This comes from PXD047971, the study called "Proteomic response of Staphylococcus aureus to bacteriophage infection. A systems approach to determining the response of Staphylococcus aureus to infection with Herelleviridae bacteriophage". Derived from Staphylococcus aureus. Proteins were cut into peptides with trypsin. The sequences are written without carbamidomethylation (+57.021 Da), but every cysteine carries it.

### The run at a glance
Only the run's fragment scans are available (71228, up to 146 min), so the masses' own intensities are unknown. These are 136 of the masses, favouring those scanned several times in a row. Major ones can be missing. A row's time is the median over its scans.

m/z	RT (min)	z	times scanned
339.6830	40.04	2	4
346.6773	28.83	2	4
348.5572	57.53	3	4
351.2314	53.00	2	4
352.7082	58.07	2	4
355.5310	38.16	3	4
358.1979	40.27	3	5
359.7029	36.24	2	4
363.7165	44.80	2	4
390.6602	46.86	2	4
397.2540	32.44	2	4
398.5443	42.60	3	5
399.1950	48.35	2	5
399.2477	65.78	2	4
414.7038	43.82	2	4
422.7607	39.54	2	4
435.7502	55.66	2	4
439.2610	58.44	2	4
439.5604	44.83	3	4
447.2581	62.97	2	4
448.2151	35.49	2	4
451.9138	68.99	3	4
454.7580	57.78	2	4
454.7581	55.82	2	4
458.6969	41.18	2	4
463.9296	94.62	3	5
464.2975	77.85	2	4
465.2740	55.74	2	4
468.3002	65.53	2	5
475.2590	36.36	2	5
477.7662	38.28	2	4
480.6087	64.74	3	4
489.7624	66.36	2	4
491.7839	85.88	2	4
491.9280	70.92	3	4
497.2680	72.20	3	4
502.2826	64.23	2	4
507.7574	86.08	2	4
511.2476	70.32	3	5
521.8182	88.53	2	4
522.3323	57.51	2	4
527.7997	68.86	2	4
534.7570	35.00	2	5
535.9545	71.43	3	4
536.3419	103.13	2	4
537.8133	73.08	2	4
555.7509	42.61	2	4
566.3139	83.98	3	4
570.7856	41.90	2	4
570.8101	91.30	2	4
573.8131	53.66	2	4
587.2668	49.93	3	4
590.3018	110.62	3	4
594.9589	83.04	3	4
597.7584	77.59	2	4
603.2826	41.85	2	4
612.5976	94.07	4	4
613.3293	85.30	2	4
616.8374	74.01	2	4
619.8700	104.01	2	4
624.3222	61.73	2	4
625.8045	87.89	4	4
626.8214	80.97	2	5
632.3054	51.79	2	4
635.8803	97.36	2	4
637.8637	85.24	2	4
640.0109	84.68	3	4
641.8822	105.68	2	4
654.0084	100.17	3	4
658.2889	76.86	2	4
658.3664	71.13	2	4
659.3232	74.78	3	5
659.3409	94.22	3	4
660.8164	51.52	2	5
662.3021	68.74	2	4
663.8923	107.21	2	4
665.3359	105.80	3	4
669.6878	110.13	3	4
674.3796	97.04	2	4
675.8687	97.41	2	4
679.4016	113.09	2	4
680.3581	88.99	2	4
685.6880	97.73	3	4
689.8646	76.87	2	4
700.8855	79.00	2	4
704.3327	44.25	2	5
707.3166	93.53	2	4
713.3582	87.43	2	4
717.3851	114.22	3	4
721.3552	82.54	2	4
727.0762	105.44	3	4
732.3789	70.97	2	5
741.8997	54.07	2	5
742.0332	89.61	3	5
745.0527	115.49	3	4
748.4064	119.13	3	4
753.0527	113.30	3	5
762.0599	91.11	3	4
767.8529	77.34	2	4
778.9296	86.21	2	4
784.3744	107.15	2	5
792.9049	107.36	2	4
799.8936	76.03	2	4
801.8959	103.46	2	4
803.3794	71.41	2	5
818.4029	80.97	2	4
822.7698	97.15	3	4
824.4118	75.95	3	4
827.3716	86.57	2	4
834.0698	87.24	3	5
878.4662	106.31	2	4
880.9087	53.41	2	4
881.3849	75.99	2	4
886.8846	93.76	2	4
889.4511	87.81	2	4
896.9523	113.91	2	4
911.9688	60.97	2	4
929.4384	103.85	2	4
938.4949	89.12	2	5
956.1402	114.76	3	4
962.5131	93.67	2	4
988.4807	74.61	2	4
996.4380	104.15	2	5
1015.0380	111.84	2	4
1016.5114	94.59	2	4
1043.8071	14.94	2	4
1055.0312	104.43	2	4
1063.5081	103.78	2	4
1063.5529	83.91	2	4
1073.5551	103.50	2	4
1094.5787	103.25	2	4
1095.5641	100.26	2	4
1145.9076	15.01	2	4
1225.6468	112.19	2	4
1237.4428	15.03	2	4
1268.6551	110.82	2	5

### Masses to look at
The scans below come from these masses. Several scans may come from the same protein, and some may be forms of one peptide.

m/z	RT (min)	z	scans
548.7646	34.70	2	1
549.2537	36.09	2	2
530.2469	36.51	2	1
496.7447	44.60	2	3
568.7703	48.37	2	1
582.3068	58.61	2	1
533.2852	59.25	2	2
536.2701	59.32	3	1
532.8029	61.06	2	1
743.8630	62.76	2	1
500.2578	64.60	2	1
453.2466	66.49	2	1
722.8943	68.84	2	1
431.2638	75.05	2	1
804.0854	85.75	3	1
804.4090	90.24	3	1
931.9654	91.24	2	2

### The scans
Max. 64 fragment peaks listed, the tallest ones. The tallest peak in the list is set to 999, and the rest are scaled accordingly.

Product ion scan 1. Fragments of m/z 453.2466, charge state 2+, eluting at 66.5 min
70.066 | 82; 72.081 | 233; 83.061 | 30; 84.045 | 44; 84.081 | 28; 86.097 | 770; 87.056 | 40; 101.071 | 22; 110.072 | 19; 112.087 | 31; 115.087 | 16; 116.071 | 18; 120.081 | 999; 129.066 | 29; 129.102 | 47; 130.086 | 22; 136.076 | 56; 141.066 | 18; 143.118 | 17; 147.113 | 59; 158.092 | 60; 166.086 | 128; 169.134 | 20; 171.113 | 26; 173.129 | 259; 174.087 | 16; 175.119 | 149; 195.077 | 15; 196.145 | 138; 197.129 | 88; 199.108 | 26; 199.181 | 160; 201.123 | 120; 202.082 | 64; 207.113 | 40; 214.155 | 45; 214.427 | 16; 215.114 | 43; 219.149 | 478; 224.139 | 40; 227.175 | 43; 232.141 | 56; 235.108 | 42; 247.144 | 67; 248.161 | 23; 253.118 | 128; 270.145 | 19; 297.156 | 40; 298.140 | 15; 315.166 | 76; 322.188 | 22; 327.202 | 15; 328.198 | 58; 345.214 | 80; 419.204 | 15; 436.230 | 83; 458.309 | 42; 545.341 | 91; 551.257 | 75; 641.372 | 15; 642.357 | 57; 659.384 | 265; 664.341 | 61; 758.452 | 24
Best candidate: QLLDNFR (confidence 99%)
Fragment matches: y1 (175.119), y2 (322.188), y3 (436.230), y4 (551.257), y5 (664.341), y1-NH3 (158.092), y3-NH3 (419.204), b2-H2O (224.139), a1 (101.071), a2 (214.155), imm Q-NH3 (84.045), imm L/I (86.097), imm N (87.056), imm R-NH3 (112.087), imm F (120.081)

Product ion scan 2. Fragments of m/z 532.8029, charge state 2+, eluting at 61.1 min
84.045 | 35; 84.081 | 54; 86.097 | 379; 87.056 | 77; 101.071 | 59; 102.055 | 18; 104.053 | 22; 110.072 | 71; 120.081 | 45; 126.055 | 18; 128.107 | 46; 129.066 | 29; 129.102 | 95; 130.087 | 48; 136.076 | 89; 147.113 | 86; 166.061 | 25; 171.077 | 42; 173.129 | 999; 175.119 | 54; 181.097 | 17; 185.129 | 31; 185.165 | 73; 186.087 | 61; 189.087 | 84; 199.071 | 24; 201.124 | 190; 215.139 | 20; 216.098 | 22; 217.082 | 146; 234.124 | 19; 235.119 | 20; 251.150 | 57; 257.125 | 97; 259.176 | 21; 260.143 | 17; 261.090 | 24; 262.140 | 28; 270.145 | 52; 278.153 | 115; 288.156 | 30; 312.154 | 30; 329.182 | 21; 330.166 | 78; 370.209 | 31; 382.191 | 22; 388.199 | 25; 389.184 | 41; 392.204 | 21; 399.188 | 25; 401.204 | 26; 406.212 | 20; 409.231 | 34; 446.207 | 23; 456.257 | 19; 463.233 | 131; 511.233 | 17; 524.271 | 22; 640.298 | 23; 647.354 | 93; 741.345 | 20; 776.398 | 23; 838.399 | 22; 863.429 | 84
Best candidate: VLNTLYVDK (confidence 90%)
Fragment matches: y1 (147.113), y2 (262.140), y4 (524.271), y1-H2O (129.102), y1-NH3 (130.087), a2 (185.165), imm K-NH3 (84.081), imm L/I (86.097), imm N (87.056), imm Y (136.076)
Apparently also in the isolation window: SLSELAGQMK, 2+, precursor 532.28. Ions: b2 (201.124), y2 (278.153), b3 (288.156), y3 (406.212), y4 (463.233), y6 (647.354), y7 (776.398), y8 (863.429)

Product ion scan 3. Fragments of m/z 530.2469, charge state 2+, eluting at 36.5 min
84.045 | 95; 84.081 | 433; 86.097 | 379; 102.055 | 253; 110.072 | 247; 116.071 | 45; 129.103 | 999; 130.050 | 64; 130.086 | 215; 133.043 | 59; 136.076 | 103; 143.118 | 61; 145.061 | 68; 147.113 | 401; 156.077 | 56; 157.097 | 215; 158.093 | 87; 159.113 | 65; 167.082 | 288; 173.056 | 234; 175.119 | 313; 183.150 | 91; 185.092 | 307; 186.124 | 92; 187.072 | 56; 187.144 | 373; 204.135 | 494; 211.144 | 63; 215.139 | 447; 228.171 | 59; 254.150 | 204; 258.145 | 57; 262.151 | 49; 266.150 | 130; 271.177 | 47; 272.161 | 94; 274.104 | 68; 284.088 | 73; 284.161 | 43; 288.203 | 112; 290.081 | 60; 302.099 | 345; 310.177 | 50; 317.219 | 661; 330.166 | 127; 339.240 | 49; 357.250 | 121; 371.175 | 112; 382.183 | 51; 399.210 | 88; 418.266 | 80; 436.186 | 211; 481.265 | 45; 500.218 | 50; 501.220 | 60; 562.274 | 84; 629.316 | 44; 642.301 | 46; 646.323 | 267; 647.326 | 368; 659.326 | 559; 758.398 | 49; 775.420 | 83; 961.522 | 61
Best candidate: DGEVPYHSR (confidence 99%)
Fragment matches: y1 (175.119), y2 (262.151), y3 (399.210), y4 (562.274), y5 (659.326), y5^2 (330.166), y6 (758.398), b2 (173.056), b3 (302.099), y1-NH3 (158.093), y3-NH3 (382.183), y5-NH3 (642.301), b3-H2O (284.088), a2 (145.061), a3 (274.104), imm E-H2O (84.045), imm E (102.055), imm H (110.072), imm Y (136.076)

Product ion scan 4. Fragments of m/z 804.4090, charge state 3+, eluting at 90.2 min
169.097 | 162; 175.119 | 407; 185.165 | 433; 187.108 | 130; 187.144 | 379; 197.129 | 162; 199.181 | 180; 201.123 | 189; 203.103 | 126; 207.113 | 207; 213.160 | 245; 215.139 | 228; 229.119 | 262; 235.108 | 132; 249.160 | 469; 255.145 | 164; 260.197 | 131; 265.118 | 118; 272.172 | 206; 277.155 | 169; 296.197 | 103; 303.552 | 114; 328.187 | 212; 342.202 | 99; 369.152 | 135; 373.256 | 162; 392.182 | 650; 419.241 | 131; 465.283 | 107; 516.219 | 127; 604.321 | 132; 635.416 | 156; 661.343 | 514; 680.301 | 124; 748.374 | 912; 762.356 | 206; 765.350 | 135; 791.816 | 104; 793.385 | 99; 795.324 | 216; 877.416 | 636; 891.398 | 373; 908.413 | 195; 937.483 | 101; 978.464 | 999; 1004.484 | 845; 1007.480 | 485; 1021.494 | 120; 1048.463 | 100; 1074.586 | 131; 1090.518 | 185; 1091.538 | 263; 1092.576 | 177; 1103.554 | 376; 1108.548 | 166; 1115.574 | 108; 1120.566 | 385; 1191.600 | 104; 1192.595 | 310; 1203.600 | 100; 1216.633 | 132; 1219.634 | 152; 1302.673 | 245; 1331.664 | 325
Best candidate: VLDN[Deamidated]GQHLELVTITESGGQFPR (confidence 85%); or VLDNGQ[Deamidated]HLELVTITESGGQFPR (confidence 10%)
Fragment matches (best match): y1 (175.119), y2 (272.172), y3 (419.241), y5 (604.321), y6 (661.343), y7 (748.374), y8 (877.416), y9 (978.464), y11 (1192.595), b2 (213.160), b3 (328.187), b7 (765.350), b9 (1007.480), b10 (1120.566), b11 (1219.634), y2-NH3 (255.145), b12-H2O (1302.673), a2 (185.165), a10 (1092.576), TI-CO internal (187.144), TI-H2O internal (197.129), VT internal (201.123), TI internal (215.139), LD internal (229.119), ELV internal (342.202)

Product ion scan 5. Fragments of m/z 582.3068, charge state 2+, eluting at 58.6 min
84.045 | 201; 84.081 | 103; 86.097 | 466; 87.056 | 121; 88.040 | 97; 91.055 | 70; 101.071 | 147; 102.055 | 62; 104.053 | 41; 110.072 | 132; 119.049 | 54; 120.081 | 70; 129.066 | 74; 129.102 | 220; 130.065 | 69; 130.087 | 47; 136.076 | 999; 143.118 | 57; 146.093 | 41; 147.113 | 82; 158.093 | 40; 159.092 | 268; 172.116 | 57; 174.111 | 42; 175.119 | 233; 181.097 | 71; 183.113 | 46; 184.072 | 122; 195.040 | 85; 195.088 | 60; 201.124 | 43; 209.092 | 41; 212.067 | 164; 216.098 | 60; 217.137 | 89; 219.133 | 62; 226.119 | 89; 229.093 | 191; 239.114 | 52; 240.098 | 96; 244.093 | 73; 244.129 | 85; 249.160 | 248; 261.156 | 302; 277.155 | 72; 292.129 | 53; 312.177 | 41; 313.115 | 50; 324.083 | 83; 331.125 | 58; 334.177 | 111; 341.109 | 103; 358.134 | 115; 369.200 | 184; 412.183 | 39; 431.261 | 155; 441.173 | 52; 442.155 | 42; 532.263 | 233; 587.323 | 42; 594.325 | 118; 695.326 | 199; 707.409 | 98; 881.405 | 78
Best candidate: NNEVLYGINK (confidence 99%)
Fragment matches: y1 (147.113), y2 (261.156), y4 (431.261), y5 (594.325), y6 (707.409), b2 (229.093), b3 (358.134), y1-H2O (129.102), y1-NH3 (130.087), y2-NH3 (244.129), b2-NH3 (212.067), b3-NH3 (341.109), a1 (87.056), LYG internal (334.177), imm E-H2O (84.045), imm K-NH3 (84.081), imm L/I (86.097), imm E (102.055), imm Y (136.076)

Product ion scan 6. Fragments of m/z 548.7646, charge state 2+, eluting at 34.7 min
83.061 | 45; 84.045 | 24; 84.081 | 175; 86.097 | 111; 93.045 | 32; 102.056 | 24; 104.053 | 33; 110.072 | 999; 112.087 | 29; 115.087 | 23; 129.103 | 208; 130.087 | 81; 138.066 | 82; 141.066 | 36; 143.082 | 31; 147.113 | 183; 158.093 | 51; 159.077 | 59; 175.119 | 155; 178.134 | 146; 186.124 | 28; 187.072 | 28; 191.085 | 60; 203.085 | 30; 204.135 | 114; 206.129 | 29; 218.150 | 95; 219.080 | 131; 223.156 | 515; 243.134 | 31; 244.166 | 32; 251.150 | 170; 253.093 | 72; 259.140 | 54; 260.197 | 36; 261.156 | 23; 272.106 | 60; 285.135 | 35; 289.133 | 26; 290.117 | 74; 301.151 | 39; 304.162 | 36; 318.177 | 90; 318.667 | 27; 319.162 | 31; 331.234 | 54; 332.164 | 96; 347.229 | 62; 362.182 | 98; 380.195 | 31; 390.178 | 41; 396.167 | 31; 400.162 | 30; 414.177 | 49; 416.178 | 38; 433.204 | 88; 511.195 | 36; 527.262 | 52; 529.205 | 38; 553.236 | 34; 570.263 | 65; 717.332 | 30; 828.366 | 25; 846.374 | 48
Best candidate: HIEFHDNGK (confidence 99%)
Fragment matches: y1 (147.113), y2 (204.135), y3 (318.177), y4 (433.204), y5 (570.263), y6 (717.332), y7 (846.374), b2 (251.150), b3 (380.195), b4 (527.262), b6^2 (390.178), y1-H2O (129.103), y1-NH3 (130.087), y2-H2O (186.124), y3-NH3 (301.151), y4-NH3 (416.178), y5-NH3 (553.236), y7-H2O (828.366), b3-H2O (362.182), a2 (223.156), IE internal (243.134), HD internal (253.093), FH internal (285.135), EFH-H2O internal (396.167), FHD internal (400.162), EFH internal (414.177), EFHD internal (529.205), imm E-H2O (84.045), imm K-NH3 (84.081), imm L/I (86.097), imm E (102.056), imm H (110.072)

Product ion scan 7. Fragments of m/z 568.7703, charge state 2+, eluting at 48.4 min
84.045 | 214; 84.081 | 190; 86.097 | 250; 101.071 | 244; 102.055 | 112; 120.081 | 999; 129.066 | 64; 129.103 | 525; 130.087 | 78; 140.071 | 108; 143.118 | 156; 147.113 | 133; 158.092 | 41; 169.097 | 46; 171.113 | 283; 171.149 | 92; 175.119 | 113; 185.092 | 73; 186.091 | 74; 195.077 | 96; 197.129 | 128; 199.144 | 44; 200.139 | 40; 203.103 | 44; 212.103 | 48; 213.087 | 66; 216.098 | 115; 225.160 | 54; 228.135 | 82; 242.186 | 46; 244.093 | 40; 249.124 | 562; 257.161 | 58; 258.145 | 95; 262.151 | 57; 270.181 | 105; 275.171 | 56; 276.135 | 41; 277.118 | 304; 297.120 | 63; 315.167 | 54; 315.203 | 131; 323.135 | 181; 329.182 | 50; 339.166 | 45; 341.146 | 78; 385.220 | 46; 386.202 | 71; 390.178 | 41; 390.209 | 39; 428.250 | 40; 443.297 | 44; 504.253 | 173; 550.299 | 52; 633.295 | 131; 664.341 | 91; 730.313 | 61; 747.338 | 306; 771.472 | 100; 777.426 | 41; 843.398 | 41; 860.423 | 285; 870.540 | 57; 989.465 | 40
Best candidate: FELNENQSR (confidence 99%)
Fragment matches: y1 (175.119), y2 (262.151), y7 (860.423), y8 (989.465), b2 (277.118), b5 (633.295), b6 (747.338), y1-NH3 (158.092), y7-NH3 (843.398), a2 (249.124), LN-CO internal (200.139), QS internal (216.098), LN internal (228.135), NE internal (244.093), imm E-H2O (84.045), imm L/I (86.097), imm Q (101.071), imm E (102.055), imm F (120.081)

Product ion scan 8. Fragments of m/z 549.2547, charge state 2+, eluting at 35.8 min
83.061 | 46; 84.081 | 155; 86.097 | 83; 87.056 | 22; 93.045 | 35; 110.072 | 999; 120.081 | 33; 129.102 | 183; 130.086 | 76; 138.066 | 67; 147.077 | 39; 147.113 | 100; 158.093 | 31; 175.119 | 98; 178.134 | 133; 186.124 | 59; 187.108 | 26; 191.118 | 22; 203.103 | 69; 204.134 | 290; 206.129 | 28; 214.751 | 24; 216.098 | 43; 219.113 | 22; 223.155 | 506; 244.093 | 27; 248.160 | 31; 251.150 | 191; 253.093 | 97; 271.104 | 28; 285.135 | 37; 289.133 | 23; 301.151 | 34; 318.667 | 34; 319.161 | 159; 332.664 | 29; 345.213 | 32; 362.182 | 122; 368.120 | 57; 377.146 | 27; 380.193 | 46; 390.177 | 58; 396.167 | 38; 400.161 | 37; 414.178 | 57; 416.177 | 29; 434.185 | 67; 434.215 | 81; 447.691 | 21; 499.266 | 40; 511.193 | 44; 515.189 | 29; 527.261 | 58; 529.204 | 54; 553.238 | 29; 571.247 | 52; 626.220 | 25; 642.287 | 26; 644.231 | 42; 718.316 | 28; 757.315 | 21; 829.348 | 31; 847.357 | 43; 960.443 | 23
Compared with scan 6, this peptide measures about 0.98 Da heavier. Recurring here: that scan's b2, b3, b4, b6^2, y1 and y2. Moved by the same mass: that scan's y3 to 319.161, y4 to 434.185, y5 to 571.247, y6 to 718.316, y7 to 847.357.
Best candidate: HIEFHDN[Deamidated]GK (confidence 99%)
Fragment matches: y1 (147.113), y2 (204.134), y3 (319.161), y4 (434.185), y5 (571.247), y6 (718.316), y7 (847.357), y8 (960.443), b2 (251.150), b3 (380.193), b4 (527.261), b5^2 (332.664), b6^2 (390.177), b7^2 (447.691), y1-H2O (129.102), y1-NH3 (130.086), y2-H2O (186.124), y2-NH3 (187.108), y3-H2O (301.151), y4-H2O (416.177), y5-H2O (553.238), y7-H2O (829.348), b3-H2O (362.182), a2 (223.155), a4 (499.266), HD internal (253.093), FH internal (285.135), HDN[Deamidated] internal (368.120), EFH-H2O internal (396.167), FHD internal (400.161), EFH internal (414.178), FHDN[Deamidated] internal (515.189), EFHD internal (529.204), imm K-NH3 (84.081), imm L/I (86.097), imm H (110.072), imm F (120.081)

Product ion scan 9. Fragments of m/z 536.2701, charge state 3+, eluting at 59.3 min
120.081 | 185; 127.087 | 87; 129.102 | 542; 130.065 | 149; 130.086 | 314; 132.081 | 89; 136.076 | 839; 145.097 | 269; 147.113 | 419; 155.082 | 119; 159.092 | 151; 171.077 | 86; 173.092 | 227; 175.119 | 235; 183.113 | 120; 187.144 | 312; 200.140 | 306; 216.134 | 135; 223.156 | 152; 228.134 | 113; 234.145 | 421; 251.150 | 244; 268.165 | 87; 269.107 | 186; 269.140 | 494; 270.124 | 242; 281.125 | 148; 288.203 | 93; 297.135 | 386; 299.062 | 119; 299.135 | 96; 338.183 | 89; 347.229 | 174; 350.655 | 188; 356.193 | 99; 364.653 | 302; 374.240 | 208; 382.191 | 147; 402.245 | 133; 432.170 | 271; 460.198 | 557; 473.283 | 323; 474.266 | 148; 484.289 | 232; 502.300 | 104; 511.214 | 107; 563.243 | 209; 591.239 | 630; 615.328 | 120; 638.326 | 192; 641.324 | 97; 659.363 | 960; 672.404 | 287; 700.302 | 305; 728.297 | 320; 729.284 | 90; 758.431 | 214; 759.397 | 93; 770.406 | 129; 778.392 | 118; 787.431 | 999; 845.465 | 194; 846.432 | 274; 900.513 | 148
Best candidate: not identified

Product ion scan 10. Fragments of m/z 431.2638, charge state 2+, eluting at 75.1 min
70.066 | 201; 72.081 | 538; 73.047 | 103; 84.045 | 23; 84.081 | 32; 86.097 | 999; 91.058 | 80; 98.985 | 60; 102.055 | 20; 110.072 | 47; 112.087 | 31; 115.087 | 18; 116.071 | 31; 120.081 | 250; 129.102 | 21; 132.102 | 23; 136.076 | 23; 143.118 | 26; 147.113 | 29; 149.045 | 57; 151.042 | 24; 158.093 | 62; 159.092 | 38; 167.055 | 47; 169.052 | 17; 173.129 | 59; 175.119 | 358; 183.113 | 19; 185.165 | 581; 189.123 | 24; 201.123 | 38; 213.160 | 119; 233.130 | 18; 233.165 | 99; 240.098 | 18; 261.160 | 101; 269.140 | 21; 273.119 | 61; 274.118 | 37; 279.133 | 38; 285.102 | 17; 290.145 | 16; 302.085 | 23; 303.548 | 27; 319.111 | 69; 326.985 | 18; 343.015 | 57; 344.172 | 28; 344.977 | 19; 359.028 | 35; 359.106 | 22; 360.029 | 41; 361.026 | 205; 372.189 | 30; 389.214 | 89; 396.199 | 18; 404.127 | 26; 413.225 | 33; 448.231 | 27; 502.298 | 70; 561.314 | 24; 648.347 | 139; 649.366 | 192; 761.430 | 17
Best candidate: VIFLVDR (confidence 99%)
Fragment matches: y1 (175.119), y2 (290.145), y3 (389.214), y4 (502.298), y5 (649.366), b2 (213.160), y1-NH3 (158.093), y2-NH3 (273.119), y3-NH3 (372.189), a2 (185.165), IF-CO internal (233.165), IF internal (261.160), imm V (72.081), imm L/I (86.097), imm R-NH3 (112.087), imm F (120.081)

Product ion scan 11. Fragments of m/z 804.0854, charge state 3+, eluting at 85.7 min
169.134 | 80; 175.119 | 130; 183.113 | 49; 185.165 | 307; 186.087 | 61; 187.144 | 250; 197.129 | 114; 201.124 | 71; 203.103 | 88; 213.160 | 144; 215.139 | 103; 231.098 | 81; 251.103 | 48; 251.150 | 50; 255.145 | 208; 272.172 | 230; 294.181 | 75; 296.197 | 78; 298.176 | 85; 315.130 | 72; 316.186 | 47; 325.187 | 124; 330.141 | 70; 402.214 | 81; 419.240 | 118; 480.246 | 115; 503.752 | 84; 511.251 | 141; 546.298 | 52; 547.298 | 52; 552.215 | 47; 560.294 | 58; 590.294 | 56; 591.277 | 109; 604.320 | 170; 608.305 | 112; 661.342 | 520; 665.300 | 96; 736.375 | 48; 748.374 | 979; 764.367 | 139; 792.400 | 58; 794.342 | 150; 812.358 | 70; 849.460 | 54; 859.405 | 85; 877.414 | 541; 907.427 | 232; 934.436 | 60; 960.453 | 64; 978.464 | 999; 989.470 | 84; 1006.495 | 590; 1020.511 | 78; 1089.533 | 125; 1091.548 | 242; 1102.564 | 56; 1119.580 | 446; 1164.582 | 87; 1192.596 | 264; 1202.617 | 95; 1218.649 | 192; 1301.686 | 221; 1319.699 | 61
Against scan 4, the neutral mass is about 0.97 Da lighter. The peaks in common include that scan's y2, y3, y5, y6, y7, y8, y9 and y11. Moved by the same mass: scan 4's b7 to 764.367, b9 to 1006.495, b10 to 1119.580, b11 to 1218.649.
Best candidate: VLDNGQHLELVTITESGGQFPR (confidence 99%)
Fragment matches: y1 (175.119), y2 (272.172), y3 (419.240), y4 (547.298), y5 (604.320), y6 (661.342), y7 (748.374), y8 (877.414), y9 (978.464), y10 (1091.548), y11 (1192.596), b2 (213.160), b7 (764.367), b9 (1006.495), b9^2 (503.752), b10 (1119.580), b10^2 (560.294), b11 (1218.649), b12 (1319.699), y2-NH3 (255.145), y3-NH3 (402.214), y8-H2O (859.405), y9-H2O (960.453), b9-NH3 (989.470), b12-H2O (1301.686), a2 (185.165), a7 (736.375), VT-H2O internal (183.113), GQ internal (186.087), TI-CO internal (187.144), TI-H2O internal (197.129), VT internal (201.124), TE-CO internal (203.103), TI internal (215.139), TE internal (231.098), HL internal (251.150), TIT-H2O internal (298.176), TIT internal (316.186), SGGQ internal (330.141)

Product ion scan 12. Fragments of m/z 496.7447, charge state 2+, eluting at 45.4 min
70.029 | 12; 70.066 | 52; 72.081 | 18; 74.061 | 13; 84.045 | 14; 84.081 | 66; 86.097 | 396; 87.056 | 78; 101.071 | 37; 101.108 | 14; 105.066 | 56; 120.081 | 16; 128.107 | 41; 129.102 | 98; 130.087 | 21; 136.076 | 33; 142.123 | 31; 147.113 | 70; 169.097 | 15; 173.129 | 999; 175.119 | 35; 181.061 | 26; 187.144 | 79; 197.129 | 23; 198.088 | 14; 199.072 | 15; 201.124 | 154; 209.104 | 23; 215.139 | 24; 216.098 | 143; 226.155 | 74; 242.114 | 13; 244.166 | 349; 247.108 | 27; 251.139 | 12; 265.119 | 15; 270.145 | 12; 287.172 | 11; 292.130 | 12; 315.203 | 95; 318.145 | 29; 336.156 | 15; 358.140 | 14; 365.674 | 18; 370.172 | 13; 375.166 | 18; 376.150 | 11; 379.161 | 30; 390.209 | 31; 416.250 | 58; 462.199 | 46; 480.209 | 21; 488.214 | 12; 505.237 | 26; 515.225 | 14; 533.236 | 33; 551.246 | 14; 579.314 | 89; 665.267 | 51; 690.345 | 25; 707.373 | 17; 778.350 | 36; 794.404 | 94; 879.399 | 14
Best candidate: ITLCDNTR (confidence 99%)
Fragment matches: y1 (175.119), y3 (390.209), y4 (505.237), y5 (665.267), y6 (778.350), y7 (879.399), b2 (215.139), y4-NH3 (488.214), b2-H2O (197.129), a2 (187.144), imm T (74.061), imm L/I (86.097), imm N (87.056)

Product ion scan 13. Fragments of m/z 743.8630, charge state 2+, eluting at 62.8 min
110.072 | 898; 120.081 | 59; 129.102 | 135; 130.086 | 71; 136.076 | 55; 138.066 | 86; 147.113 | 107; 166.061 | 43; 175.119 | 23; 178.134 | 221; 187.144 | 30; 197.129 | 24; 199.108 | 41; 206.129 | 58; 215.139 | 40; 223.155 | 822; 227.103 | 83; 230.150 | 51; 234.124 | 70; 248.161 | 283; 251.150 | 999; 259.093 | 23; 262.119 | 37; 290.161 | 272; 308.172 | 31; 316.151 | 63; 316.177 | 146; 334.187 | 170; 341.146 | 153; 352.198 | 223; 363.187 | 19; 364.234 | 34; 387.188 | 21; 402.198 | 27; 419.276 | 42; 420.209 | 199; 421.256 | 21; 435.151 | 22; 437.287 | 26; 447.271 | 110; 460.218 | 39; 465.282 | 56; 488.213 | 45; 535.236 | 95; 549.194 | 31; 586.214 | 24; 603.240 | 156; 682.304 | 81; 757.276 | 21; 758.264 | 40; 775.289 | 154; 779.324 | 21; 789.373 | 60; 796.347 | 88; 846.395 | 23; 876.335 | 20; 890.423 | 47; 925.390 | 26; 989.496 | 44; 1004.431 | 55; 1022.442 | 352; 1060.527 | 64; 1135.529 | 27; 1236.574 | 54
Best candidate: HLTIPENFDGDTK (confidence 99%)
Fragment matches: y1 (147.113), y2 (248.161), y3 (363.187), y4 (420.209), y5 (535.236), y6 (682.304), y7 (796.347), y8 (925.390), y9 (1022.442), y10 (1135.529), y11 (1236.574), b2 (251.150), b3 (352.198), b4 (465.282), y1-H2O (129.102), y1-NH3 (130.086), y2-H2O (230.150), y4-H2O (402.198), y7-NH3 (779.324), y9-H2O (1004.431), b3-H2O (334.187), b4-H2O (447.271), a2 (223.155), a4 (437.287), LT-CO internal (187.144), LT-H2O internal (197.129), PE-CO internal (199.108), LT internal (215.139), PE internal (227.103), NF-CO internal (234.124), NF internal (262.119), PEN internal (341.146), FDGD internal (435.151), PENF internal (488.213), PENFD internal (603.240), imm H (110.072), imm F (120.081)

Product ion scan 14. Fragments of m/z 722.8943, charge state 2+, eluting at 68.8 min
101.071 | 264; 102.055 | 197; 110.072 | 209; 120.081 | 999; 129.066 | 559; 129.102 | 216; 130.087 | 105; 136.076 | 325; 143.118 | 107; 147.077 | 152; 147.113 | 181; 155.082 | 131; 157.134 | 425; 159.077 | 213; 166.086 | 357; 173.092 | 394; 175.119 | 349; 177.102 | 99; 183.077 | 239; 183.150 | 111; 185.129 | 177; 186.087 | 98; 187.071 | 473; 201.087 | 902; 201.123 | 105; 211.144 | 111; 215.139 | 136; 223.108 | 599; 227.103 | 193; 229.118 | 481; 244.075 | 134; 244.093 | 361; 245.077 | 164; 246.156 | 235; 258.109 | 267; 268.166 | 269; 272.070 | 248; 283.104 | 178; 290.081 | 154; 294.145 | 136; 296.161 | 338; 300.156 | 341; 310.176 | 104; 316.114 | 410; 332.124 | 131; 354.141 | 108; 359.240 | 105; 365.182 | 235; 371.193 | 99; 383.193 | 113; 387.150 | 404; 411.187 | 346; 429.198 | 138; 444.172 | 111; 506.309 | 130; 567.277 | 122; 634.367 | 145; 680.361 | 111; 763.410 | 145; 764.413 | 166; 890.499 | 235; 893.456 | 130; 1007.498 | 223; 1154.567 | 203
Best candidate: AIQGNAPLLEQYK (confidence 90%)
Fragment matches: y1 (147.113), y2 (310.176), y4 (567.277), y5 (680.361), y7 (890.499), b2 (185.129), y1-H2O (129.102), y1-NH3 (130.087), b3-NH3 (296.161), a2 (157.134), imm Q (101.071), imm E (102.055), imm Y (136.076)
Apparently also in the isolation window: ECFNEEQFIAR, 2+, precursor 721.82. Ions: y1 (175.119), y2 (246.156), b2 (290.081), y3 (359.240), y4 (506.309), y5 (634.367), y6 (763.410)

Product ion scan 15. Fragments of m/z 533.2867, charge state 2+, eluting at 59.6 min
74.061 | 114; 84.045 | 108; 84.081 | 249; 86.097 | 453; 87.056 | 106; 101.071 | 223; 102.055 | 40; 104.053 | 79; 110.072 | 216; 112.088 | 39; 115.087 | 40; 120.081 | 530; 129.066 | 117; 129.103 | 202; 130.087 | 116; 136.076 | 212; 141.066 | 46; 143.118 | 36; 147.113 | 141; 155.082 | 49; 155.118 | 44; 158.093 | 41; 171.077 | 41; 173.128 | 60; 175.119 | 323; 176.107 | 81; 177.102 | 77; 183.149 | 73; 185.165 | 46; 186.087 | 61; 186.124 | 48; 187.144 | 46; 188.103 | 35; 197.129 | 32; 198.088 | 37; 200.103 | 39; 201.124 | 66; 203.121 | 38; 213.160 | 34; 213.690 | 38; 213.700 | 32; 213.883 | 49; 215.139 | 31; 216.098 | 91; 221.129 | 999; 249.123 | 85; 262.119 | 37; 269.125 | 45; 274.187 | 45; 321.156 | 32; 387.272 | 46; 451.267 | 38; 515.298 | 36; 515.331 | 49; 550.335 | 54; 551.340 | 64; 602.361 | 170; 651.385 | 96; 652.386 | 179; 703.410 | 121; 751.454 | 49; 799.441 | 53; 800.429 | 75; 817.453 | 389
Best candidate: TFNTSQLVR (confidence 99%)
Fragment matches: y1 (175.119), y2 (274.187), y3 (387.272), y4 (515.331), y5 (602.361), y6 (703.410), y7 (817.453), b2 (249.123), y1-NH3 (158.093), y7-H2O (799.441), y7-NH3 (800.429), a1 (74.061), a2 (221.129), LV-CO internal (185.165), NT-CO internal (188.103), NT-H2O internal (198.088), LV internal (213.160), NT internal (216.098), FN internal (262.119), imm Q-NH3 (84.045), imm L/I (86.097), imm N (87.056), imm Q (101.071), imm R-NH3 (112.088), imm F (120.081)
Apparently also in the isolation window: AGANVTVLYR, 2+, precursor 532.30. Ions: b2 (129.066), b3 (200.103), y3 (451.267), y4 (550.335), y5 (651.385)

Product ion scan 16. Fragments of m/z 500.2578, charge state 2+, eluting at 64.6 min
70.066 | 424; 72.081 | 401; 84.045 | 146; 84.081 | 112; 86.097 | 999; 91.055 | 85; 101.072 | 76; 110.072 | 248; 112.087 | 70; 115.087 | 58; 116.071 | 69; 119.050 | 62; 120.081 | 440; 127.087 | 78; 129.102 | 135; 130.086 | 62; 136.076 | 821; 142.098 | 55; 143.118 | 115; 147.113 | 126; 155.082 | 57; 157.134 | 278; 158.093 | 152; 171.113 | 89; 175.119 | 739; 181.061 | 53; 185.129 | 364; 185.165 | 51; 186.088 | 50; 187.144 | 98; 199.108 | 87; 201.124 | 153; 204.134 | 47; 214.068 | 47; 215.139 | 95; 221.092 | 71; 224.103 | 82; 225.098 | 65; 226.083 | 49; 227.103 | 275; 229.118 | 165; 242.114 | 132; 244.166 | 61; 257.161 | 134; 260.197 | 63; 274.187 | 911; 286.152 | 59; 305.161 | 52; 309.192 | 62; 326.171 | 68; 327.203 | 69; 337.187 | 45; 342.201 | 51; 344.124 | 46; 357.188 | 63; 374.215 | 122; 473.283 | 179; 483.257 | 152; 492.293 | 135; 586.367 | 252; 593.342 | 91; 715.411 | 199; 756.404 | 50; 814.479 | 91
Best candidate: QNYTGLFR isolated at M+1 (confidence 98%)
Fragment matches: y1 (175.119), y4 (492.293), y5 (593.342), y6 (756.404), y1-NH3 (158.093), y2-NH3 (305.161), b2-H2O (225.098), b2-NH3 (226.083), a1 (101.072), imm Q-NH3 (84.045), imm L/I (86.097), imm R-NH3 (112.087), imm F (120.081), imm Y (136.076)

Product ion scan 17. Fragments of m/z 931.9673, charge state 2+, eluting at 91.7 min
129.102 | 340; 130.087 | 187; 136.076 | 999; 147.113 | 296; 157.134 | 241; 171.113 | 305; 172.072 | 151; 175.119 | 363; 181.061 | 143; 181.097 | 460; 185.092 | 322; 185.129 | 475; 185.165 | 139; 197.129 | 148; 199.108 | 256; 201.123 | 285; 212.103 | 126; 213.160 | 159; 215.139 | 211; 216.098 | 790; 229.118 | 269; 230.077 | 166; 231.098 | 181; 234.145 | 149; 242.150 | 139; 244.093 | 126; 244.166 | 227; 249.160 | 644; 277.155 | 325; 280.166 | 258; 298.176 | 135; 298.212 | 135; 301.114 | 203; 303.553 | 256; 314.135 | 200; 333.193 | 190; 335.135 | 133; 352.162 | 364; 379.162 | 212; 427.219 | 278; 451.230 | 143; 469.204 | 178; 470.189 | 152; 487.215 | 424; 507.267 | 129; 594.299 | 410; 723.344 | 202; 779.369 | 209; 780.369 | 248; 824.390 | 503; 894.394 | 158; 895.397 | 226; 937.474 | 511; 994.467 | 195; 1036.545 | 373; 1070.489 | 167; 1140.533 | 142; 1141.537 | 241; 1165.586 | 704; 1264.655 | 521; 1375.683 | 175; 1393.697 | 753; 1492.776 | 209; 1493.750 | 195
Best candidate: no reliable match
Part of the spectrum fits: GNPTVEVEVLTESGAFGR, 2+, precursor 931.47. Ions: b2 (172.072), y1 (175.119), y5 (507.267), y6 (594.299), y7 (723.344), y8 (824.390), y9 (937.474), y10 (1036.545), y11 (1165.586), y12 (1264.655), y13 (1393.697)

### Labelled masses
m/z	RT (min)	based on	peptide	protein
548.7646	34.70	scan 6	HIEFHDNGK	SAV1921
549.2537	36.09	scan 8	HIEFHDN[Deamidated]GK	SAV1921
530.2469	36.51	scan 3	DGEVPYHSR	hsdR
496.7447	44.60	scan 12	ITLCDNTR	SAV1921
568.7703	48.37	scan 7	FELNENQSR	SAV1921
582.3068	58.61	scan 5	NNEVLYGINK	SAV1921
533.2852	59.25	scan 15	TFNTSQLVR	hsdR
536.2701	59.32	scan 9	unlabelled	-
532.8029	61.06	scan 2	VLNTLYVDK	hsdR
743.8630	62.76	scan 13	HLTIPENFDGDTK	SAV1921
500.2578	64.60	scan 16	QNYTGLFR isolated at M+1	hsdR
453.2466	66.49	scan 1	QLLDNFR	hsdR
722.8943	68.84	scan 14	AIQGNAPLLEQYK	a variant or close relative of hsdR
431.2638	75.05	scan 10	VIFLVDR	hsdR
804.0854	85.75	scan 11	VLDNGQHLELVTITESGGQFPR	SAV1921
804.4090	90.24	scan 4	VLDN[Deamidated]GQHLELVTITESGGQFPR (site uncertain)	SAV1921
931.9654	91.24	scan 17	unlabelled	-

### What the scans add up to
- Scans 1, 2, 3, 10, 14, 15 and 16: 7 peptides of Type I restriction enzyme SauMu50ORF195P endonuclease subunit (hsdR, Q99X26) or of its close relatives.
- Scans 4, 5, 6, 7, 8, 11, 12 and 13: 6 peptides of Uncharacterized protein SAV1921 (SAV1921, Q99SW6). These scans cover residues 20-28, 47-56, 194-202, 230-242, 270-291 and 325-332 of its 342 residues.